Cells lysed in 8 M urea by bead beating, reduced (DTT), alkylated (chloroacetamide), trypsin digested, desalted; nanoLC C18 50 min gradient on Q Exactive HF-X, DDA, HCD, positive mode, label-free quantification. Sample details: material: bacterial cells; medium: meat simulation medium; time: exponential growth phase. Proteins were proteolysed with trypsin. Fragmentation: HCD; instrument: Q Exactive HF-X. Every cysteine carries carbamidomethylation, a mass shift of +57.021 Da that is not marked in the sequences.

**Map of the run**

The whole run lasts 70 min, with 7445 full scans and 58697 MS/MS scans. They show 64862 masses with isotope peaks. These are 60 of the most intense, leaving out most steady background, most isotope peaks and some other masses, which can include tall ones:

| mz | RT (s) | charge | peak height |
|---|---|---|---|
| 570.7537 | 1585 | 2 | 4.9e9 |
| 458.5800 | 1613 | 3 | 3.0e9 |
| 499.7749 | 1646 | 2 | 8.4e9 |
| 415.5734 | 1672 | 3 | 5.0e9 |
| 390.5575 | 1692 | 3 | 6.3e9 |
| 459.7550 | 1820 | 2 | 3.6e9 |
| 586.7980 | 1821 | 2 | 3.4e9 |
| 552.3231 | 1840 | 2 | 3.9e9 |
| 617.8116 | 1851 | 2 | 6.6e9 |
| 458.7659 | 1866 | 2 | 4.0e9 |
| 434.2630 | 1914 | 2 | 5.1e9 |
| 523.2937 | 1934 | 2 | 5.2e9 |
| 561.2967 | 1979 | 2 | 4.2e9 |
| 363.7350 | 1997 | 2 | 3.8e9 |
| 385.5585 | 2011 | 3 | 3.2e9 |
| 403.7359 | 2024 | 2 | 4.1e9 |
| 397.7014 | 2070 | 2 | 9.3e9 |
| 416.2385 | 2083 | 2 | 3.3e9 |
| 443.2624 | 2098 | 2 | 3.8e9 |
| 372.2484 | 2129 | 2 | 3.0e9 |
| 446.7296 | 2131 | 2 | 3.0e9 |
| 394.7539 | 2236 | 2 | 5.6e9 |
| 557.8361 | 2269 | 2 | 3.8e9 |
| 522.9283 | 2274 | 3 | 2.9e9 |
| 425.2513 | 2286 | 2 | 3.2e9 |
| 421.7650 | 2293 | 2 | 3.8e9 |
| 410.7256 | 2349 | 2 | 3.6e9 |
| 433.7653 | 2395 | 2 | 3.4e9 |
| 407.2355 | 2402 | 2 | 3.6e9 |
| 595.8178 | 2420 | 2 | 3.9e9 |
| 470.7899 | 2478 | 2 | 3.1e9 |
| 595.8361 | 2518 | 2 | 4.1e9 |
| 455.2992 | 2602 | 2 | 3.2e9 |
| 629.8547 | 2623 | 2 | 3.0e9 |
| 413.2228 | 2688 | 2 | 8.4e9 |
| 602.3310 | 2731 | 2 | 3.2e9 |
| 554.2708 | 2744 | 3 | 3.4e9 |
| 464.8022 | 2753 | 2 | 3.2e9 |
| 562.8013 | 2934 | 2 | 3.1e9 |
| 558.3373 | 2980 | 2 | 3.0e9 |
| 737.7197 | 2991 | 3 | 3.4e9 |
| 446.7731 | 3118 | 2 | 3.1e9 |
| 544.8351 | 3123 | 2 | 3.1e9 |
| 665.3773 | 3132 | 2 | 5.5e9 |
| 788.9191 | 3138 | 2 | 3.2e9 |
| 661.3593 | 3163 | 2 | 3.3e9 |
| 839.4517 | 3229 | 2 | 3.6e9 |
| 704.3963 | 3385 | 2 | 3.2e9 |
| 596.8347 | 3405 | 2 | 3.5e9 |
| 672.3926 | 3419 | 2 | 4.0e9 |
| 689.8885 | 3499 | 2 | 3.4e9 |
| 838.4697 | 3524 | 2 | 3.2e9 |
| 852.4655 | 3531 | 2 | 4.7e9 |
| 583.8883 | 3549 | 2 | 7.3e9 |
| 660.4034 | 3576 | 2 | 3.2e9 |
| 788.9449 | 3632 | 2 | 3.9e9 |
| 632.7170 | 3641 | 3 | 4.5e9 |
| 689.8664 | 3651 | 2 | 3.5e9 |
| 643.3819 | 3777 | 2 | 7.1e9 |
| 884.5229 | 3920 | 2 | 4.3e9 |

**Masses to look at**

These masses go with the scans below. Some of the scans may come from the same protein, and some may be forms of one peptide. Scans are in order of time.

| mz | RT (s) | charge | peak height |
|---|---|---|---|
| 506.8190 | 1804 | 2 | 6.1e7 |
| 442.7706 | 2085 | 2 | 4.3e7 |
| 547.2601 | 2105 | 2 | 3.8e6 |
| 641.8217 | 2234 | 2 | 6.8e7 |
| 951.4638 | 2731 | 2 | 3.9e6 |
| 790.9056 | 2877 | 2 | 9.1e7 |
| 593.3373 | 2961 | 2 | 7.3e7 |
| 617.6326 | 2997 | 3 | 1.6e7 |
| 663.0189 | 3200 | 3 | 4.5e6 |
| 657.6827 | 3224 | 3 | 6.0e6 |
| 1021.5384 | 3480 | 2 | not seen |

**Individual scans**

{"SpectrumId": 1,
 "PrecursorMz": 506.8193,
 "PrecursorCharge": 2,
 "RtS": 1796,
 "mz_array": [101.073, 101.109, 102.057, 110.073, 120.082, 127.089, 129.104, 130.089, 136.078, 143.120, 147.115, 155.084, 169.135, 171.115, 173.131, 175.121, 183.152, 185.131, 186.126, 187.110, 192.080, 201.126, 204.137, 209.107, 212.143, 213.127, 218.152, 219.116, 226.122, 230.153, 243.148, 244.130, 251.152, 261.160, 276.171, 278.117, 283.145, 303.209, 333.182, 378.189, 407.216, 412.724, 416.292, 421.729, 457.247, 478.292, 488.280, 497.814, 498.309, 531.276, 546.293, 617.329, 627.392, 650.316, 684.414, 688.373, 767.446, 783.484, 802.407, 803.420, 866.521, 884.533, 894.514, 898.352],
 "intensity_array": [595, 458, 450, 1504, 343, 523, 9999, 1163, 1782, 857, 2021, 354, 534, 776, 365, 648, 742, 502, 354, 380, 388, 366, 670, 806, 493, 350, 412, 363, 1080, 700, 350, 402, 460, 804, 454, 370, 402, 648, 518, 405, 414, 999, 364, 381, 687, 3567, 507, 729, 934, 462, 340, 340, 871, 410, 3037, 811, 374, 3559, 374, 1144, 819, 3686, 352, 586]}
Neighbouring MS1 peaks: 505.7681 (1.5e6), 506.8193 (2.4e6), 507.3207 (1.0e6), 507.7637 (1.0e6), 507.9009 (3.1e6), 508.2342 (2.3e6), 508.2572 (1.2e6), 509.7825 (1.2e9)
Annotation: a1 101.109; y1-H2O 129.104; y1-NH3 130.089; y1 147.115; b2-H2O 212.143; b2-NH3 213.127; b2 230.153; y3 303.209; y4 416.292; parent-H2O++ 497.814; parent-NH3++ 498.309; y6 627.392; y7 684.414; b8 767.446; y8 783.484; b9 866.521; y9 884.533
Top candidate: KTVGPNIGVK
Confidence: 0.99

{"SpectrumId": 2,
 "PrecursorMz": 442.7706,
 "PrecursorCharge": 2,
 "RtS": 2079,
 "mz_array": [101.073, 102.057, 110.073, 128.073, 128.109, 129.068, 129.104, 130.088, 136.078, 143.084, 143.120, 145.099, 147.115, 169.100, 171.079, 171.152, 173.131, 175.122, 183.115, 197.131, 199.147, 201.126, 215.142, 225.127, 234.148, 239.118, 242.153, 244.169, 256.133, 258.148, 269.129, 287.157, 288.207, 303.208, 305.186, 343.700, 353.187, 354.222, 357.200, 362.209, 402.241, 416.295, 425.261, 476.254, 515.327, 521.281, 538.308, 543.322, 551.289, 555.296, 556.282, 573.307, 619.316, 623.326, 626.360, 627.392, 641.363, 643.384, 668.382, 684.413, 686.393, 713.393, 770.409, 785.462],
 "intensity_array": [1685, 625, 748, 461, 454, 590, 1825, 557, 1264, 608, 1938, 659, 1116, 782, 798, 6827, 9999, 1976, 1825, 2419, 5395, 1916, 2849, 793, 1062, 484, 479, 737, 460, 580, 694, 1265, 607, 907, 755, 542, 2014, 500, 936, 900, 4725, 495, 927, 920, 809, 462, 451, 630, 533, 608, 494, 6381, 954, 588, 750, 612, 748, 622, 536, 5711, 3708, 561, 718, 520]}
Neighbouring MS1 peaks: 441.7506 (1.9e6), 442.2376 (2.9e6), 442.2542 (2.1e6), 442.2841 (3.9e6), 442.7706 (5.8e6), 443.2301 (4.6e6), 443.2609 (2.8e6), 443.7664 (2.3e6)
Relative to scan 1, the neutral mass is about 128.10 Da lighter. Shared peaks include scan 1's y1, y3, y4, y6 and y7.
Annotation: y1-H2O 129.104; y1-NH3 130.088; y1 147.115; a2 173.131; b2-H2O 183.115; b2 201.126; b3 258.148; int GPN 269.129; y3 303.208; y4 416.295; y6 627.392; y7 684.413
Top candidate: TVGPNIGVK
Confidence: 0.99
Likely co-fragmented peptide: EIQIPASK, 2+, precursor 443.26. Ions: y2 234.148; y3 305.186; y4 402.241; y5 515.327; y6 643.384

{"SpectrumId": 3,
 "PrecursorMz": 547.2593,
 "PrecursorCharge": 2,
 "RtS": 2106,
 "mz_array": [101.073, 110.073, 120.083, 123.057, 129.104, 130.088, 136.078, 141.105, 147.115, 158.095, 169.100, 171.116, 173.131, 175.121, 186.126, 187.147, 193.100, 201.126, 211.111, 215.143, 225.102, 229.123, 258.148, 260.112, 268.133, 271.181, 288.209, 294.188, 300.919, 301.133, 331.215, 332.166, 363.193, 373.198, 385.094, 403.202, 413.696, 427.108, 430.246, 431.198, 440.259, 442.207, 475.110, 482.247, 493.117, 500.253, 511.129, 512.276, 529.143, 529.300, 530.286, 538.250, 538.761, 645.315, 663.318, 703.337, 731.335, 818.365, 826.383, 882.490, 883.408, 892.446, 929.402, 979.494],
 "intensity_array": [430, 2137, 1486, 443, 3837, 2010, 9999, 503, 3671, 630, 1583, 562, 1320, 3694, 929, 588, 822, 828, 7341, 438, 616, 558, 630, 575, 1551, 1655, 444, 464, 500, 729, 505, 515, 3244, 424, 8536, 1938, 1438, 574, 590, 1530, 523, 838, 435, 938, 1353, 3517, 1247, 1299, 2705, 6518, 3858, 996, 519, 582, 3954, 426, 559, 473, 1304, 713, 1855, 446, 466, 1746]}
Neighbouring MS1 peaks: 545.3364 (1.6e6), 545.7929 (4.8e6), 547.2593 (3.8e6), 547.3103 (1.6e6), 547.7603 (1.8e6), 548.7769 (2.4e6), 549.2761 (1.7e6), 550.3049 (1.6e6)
Annotation: imm(H) 110.073; y1-H2O 129.104; y1-NH3 130.088; imm(Y) 136.078; y1 147.115; b2-H2O 193.100; b2 211.111; int HS 225.102; y2-H2O 258.148; b3 268.133; int YH 301.133; y5++ 332.166; y3 363.193; a4 403.202; y6++ 413.696; b4 431.198; y7++ 442.207; y4-H2O 482.247; y4 500.253; parent-H2O++ 538.250; y5 663.318; b7 818.365; y6 826.383; y7 883.408
Top candidate: LN(-nh3)GYYHSEK
Confidence: 0.75
Lower-ranked matches: something unlisted (prob. 0.25)

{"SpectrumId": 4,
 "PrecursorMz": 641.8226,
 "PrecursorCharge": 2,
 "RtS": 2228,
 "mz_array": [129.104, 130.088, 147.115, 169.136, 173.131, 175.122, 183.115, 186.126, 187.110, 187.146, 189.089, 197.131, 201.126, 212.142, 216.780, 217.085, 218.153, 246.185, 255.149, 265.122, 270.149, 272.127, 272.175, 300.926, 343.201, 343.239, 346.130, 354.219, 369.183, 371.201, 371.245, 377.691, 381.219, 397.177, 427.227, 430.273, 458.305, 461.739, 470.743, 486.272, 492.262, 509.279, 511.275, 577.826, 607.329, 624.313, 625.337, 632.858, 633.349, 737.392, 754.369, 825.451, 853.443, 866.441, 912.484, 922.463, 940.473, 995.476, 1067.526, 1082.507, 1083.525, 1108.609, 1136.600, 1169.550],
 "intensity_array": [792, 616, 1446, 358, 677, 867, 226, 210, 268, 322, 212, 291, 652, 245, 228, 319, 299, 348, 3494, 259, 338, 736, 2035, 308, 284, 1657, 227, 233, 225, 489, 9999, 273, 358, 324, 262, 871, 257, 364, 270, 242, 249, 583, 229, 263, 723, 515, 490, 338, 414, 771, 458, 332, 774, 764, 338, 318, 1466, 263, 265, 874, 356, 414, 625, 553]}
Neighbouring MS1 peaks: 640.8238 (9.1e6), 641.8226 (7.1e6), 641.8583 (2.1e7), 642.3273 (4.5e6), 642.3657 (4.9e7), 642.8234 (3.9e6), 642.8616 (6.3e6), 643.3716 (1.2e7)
Annotation: y1-H2O 129.104; y1-NH3 130.088; y1 147.115; a2 173.131; b2-H2O 183.115; b2 201.126; y2 218.153; b3-H2O 270.149; y3 381.219; y5 509.279; y6 624.313; y7 737.392; y8 866.441; y9 995.476; y10 1082.507; y11 1169.550
Top candidate: LSSEELDGAYAK
Confidence: 0.99

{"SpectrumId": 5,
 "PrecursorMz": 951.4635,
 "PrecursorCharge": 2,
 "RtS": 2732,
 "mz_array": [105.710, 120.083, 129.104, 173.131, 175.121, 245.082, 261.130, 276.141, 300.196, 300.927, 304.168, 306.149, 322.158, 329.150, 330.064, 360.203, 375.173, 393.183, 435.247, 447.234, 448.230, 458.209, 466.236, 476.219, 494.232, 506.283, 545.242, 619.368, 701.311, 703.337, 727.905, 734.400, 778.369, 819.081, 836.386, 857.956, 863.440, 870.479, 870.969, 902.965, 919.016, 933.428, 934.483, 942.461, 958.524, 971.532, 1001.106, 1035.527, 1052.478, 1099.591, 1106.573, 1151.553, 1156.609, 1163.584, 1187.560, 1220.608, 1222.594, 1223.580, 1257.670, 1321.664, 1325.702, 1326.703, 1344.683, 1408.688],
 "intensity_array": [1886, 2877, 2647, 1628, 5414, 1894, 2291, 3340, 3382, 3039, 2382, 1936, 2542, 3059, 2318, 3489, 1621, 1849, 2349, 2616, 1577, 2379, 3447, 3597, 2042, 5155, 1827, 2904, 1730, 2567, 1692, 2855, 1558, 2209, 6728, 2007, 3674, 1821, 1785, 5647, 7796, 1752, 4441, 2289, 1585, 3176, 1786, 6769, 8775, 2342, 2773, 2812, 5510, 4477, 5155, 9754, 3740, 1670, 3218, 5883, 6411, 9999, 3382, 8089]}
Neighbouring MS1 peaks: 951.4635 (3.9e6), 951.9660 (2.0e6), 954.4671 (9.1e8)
Annotation: imm(F) 120.083; y1 175.121; int TGF 306.149; y2 322.158; b4-H2O 329.150; int STGF 393.183; y3 435.247; a5 466.236; b5-H2O 476.219; b5 494.232; y4 506.283; y5 619.368; y6 734.400; y7 863.440; y8-CH4SO 870.479; y8 934.483; parent-H2O++ 942.461; y9-CH4SO 971.532; y9 1035.527; y11-CH4SO 1099.591; y10 1106.573; y12-CH4SO 1156.609; y11 1163.584; y12 1220.608; y13 1321.664; y14 1408.688
Top candidate: TSTGFSTGGATAEDIALM(ox)R
Confidence: 0.99

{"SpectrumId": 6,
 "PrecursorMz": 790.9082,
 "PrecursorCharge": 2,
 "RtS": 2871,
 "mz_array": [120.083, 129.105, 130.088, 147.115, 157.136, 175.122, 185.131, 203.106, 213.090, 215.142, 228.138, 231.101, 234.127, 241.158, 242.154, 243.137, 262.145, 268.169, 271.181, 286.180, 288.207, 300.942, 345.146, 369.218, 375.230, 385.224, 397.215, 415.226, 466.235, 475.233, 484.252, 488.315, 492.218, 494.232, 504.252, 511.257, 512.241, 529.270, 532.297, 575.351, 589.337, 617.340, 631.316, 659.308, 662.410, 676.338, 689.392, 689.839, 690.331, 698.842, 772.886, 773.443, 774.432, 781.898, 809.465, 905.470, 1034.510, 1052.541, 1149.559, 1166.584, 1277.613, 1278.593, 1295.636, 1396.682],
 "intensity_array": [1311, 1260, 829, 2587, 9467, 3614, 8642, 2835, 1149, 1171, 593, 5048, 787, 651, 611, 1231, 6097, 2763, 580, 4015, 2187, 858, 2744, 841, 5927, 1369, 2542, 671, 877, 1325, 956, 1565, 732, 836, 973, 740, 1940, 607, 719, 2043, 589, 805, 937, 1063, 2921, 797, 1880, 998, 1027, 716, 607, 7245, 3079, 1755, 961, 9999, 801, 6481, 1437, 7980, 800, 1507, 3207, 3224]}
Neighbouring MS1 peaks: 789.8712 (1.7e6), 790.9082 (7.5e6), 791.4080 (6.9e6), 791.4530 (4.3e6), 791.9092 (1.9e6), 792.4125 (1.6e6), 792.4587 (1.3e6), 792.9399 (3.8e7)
Annotation: imm(F) 120.083; y1-H2O 129.105; y1-NH3 130.088; y1 147.115; a2 157.136; b2 185.131; int TE-CO 203.106; int TE-H2O 213.090; int LT 215.142; int TE 231.101; y2 262.145; b3-H2O 268.169; b3 286.180; int TEN 345.146; y3 375.230; b4-H2O 397.215; b4 415.226; y4 488.315; int TENF 492.218; b5-H2O 511.257; b5-NH3 512.241; b5 529.270; y5 575.351; b6-NH3 659.308; b6 676.338; y6 689.392; y12-H2O++ 689.839; y12-NH3++ 690.331; y12++ 698.842; parent-H2O++ 781.898; y8 905.470; y9 1052.541; y10-NH3 1149.559; y10 1166.584; y11-H2O 1277.613; y11-NH3 1278.593; y11 1295.636; y12 1396.682
Top candidate: ALTENFDTNSIIDK
Confidence: 0.99

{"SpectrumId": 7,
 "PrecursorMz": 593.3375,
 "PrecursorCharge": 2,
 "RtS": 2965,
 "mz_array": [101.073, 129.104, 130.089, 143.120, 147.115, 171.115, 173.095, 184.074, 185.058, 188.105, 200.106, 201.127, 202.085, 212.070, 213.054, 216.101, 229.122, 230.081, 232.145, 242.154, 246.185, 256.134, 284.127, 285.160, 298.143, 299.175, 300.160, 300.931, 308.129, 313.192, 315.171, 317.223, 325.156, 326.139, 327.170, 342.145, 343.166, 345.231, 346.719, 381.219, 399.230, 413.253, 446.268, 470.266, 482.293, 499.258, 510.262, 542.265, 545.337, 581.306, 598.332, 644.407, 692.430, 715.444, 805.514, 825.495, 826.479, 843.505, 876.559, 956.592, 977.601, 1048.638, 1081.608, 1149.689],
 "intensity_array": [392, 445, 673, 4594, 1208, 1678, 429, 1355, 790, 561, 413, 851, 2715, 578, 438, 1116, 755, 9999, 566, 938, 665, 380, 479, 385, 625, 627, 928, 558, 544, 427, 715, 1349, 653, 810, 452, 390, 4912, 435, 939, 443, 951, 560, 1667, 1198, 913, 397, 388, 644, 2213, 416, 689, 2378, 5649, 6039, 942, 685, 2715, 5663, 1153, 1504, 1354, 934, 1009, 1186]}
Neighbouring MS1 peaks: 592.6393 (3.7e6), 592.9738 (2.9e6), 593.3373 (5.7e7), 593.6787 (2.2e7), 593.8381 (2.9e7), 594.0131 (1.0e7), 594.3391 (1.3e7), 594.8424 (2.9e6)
Annotation: imm(Q) 101.073; y1-H2O 129.104; y1-NH3 130.089; int AV-CO 143.120; y1 147.115; int AV 171.115; int QA 200.106; int DI-CO 201.127; a2 202.085; b2-H2O 212.070; b2-NH3 213.054; int DI 229.122; b2 230.081; int IQ 242.154; y2 246.185; int QAV 299.175; int VEA 300.160; int IQA 313.192; a3 315.171; y3 317.223; b3-H2O 325.156; b3-NH3 326.139; b3 343.166; int AVVE 399.230; y8-H2O++ 413.253; y4 446.268; b5 542.265; y5 545.337; y6 644.407; y7 715.444; y8-H2O 825.495; y8-NH3 826.479; y8 843.505; y9 956.592
Top candidate: NDIQAVVEAVK
Confidence: 0.99

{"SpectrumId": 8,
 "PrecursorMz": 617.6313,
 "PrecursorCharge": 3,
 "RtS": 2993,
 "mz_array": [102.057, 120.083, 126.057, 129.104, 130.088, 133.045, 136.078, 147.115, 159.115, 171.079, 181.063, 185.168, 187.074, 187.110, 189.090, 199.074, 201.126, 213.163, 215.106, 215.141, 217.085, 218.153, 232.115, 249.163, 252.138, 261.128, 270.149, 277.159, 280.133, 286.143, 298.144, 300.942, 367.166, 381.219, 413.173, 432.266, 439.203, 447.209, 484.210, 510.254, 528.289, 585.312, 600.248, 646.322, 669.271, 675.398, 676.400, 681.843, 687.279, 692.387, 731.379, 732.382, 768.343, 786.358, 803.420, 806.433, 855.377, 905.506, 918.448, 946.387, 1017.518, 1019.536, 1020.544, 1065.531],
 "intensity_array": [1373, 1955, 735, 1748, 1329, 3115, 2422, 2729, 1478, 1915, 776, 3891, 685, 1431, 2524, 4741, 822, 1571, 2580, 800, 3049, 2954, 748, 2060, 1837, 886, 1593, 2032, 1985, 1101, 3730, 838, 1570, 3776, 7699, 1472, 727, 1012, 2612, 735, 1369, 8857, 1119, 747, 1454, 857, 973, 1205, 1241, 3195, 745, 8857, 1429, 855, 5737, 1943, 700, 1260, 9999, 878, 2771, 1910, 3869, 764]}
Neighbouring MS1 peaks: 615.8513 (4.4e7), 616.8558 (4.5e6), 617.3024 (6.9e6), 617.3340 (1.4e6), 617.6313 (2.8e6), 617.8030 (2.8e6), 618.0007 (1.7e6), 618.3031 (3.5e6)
Annotation: a1 102.057; imm(F) 120.083; y1-H2O 129.104; y1-NH3 130.088; imm(C(cam)) 133.045; imm(Y) 136.078; y1 147.115; y3 432.266; b5 600.248; b6-H2O 669.271; b6 687.279; y5 692.387; b7-H2O 768.343; b7 786.358; y6 806.433; y7 905.506; b8 946.387; y8 1065.531
Top candidate: EHDFASVCVNPYWVK
Confidence: 0.99
Likely co-fragmented peptide: ESVDAFGFYAK, 2+, precursor 617.30. Ions: b2 217.085; y2 218.153; y3 381.219; y4 528.289; y5 585.312; y6 732.382; y7 803.420; y8 918.448; y9 1017.518

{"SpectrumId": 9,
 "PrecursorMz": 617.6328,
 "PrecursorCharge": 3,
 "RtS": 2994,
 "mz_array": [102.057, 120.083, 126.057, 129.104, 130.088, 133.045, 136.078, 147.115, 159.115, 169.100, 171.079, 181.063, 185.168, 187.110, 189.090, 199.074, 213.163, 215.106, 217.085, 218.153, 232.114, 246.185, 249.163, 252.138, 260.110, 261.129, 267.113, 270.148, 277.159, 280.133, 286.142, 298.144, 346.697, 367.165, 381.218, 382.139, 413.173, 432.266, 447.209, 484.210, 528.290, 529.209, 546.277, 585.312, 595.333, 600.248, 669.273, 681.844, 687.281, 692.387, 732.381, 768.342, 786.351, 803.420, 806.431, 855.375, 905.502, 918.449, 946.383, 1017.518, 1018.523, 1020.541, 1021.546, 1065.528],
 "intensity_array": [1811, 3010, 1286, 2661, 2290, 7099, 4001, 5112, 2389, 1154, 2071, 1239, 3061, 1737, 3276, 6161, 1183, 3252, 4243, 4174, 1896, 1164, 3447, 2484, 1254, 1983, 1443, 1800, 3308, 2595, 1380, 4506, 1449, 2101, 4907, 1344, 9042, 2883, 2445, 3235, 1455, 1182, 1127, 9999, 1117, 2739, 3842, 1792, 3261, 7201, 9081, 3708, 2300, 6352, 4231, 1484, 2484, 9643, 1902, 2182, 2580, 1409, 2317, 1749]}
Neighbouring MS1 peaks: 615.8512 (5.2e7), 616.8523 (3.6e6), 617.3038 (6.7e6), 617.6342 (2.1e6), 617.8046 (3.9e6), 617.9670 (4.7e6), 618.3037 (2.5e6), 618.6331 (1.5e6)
The same precursor as scan 8 and at about the same time. The peaks in common include that scan's b7, b8, y1, y3, y5, y6, y7 and y8.
Annotation: a1 102.057; imm(F) 120.083; y1-H2O 129.104; y1-NH3 130.088; imm(C(cam)) 133.045; imm(Y) 136.078; y1 147.115; y2 246.185; b2 267.113; y5++ 346.697; b3 382.139; y3 432.266; int PYW 447.209; b4 529.209; int PYWV 546.277; y4 595.333; b5 600.248; b6-H2O 669.273; b6 687.281; y5 692.387; b7-H2O 768.342; b7 786.351; y6 806.431; y7 905.502; b8 946.383; y8 1065.528
Top candidate: EHDFASVCVNPYWVK
Confidence: 0.99
Likely co-fragmented peptide: ESVDAFGFYAK, 2+, precursor 617.30. Ions: b2 217.085; y2 218.153; y3 381.218; y4 528.290; y5 585.312; y6 732.381; y7 803.420; y8 918.449; y9 1017.518

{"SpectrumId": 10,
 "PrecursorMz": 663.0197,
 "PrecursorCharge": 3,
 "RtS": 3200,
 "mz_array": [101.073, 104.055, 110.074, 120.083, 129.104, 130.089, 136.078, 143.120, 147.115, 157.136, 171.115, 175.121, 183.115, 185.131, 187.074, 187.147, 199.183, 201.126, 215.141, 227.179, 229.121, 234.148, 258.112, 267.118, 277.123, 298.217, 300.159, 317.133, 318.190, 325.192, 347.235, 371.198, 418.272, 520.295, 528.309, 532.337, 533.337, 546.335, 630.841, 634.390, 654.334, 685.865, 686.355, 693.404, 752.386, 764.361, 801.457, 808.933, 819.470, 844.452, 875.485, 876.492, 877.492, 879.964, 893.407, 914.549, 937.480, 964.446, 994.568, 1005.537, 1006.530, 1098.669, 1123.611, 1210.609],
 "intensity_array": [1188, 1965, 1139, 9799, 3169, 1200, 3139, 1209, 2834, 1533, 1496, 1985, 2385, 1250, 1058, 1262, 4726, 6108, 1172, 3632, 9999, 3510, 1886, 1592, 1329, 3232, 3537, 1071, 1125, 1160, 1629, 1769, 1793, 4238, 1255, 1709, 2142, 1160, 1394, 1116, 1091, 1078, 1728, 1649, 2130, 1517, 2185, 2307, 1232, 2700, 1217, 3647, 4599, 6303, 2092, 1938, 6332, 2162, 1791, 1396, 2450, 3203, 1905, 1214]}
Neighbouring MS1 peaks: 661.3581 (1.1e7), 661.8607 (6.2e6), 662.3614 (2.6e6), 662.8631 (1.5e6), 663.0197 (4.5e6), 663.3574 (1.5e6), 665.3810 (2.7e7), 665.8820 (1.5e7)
Annotation: imm(Q) 101.073; imm(H) 110.074; imm(F) 120.083; y1-H2O 129.104; y1-NH3 130.089; y1 147.115; int AL-CO 157.136; int AL 185.131; int DA 187.074; int TL-CO 187.147; a2 201.126; int TL 215.141; b2 229.121; y2 234.148; int DAA 258.112; b3 300.159; y3 347.235; b4 371.198; y4 418.272; y5 546.335; y11++ 630.841; y12-H2O++ 685.865; y12-NH3++ 686.355; y6 693.404; y13++ 752.386; y14++ 808.933; y15++ 844.452; y16++ 879.964; y17++ 937.480; y9 994.568; y10 1123.611
Top candidate: IDAALDQHESTLFQALSK
Confidence: 0.99

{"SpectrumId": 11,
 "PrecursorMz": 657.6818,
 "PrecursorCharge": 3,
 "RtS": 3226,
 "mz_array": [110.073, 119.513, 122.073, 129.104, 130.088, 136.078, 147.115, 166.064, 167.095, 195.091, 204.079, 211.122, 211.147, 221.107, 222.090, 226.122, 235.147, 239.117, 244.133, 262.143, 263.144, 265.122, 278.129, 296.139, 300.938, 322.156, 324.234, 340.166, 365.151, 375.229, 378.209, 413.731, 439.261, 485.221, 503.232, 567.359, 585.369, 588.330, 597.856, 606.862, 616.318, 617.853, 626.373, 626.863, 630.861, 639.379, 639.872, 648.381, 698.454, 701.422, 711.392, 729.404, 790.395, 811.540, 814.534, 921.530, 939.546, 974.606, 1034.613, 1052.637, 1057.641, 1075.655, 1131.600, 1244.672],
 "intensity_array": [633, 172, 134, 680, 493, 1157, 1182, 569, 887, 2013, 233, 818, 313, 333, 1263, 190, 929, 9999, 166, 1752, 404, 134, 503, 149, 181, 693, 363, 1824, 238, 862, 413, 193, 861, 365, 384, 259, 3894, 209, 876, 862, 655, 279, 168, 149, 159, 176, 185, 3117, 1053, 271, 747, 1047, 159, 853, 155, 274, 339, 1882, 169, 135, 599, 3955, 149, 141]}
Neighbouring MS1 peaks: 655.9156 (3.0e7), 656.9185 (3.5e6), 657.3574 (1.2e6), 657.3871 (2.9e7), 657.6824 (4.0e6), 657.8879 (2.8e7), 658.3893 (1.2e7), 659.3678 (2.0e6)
Annotation: imm(H) 110.073; y1-H2O 129.104; y1-NH3 130.088; imm(Y) 136.078; y1 147.115; a2 235.147; b2 263.144; y6 790.395; y9 1131.600; y10 1244.672
Top candidate: YVNSYVIDLIHTNYQK with an M+1 precursor
Confidence: 0.65
Lower-ranked matches: something unlisted (prob. 0.35)

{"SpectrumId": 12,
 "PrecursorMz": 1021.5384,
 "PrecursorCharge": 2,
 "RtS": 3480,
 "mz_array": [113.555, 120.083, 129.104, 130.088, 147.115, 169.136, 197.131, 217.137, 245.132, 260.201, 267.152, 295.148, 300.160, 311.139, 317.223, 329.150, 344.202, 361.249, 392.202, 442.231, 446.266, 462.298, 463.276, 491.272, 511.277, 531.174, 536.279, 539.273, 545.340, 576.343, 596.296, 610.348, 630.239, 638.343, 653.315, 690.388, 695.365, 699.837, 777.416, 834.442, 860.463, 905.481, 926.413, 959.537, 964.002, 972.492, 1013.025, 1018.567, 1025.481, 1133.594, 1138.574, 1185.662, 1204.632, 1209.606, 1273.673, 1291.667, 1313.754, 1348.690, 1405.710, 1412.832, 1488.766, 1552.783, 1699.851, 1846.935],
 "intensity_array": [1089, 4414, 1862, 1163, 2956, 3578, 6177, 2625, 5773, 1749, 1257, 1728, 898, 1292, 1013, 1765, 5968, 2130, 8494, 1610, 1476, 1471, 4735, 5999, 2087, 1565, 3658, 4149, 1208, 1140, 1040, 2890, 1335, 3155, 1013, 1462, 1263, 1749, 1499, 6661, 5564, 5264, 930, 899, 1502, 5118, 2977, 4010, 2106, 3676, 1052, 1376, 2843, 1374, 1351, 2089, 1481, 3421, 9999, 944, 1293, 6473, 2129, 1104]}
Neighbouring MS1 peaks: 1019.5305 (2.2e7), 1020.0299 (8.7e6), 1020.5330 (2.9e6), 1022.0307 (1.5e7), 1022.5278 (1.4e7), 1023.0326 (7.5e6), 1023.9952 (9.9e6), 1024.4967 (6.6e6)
Against scan 7, the neutral mass is about 856.40 Da heavier. Shared peaks include that scan's y1, y3, y4 and y5.
Annotation: y1-H2O 129.104; y1-NH3 130.088; y1 147.115; y3 317.223; y4 446.266; b5 531.174; y5 545.340; b6 630.239; b13++ 699.837; parent-NH3++ 1013.025; y11 1185.662; y12 1313.754; y13 1412.832
Top candidate: DGDNEVVKNDIQAVVEAVK
Confidence: 0.90

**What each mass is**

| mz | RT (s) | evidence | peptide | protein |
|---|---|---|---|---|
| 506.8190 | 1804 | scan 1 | KTVGPNIGVK | deoC |
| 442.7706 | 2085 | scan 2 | TVGPNIGVK | deoC |
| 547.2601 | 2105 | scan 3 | LN(-nh3)GYYHSEK (uncertain) | DUF2179 domain-containing protein (A0A2X0QMN4), if the peptide is right |
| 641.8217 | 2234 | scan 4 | LSSEELDGAYAK | deoC |
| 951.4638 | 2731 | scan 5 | TSTGFSTGGATAEDIALM(ox)R | deoC |
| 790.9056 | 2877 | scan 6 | ALTENFDTNSIIDK | Isoleucyl-tRNA synthetase (A0A291KEF0) |
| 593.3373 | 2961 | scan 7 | NDIQAVVEAVK | deoC |
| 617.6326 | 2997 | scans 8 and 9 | EHDFASVCVNPYWVK | deoC |
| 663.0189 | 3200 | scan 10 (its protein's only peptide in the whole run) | IDAALDQHESTLFQALSK | IDEAL domain-containing protein (A0A291KE42) (rests on one peptide) |
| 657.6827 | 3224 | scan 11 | YVNSYVIDLIHTNYQK with an M+1 precursor (uncertain) | DUF2179 domain-containing protein (A0A2X0QMN4), if the peptide is right |
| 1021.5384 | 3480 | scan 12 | DGDNEVVKNDIQAVVEAVK | deoC |

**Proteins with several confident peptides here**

- Scans 1, 2, 4, 5, 7, 8, 9 and 12: 7 peptides of Deoxyribose-phosphate aldolase (deoC, A0A1D2K9D2). These scans cover residues 30-56, 99-117 and 153-181 of its 221 residues.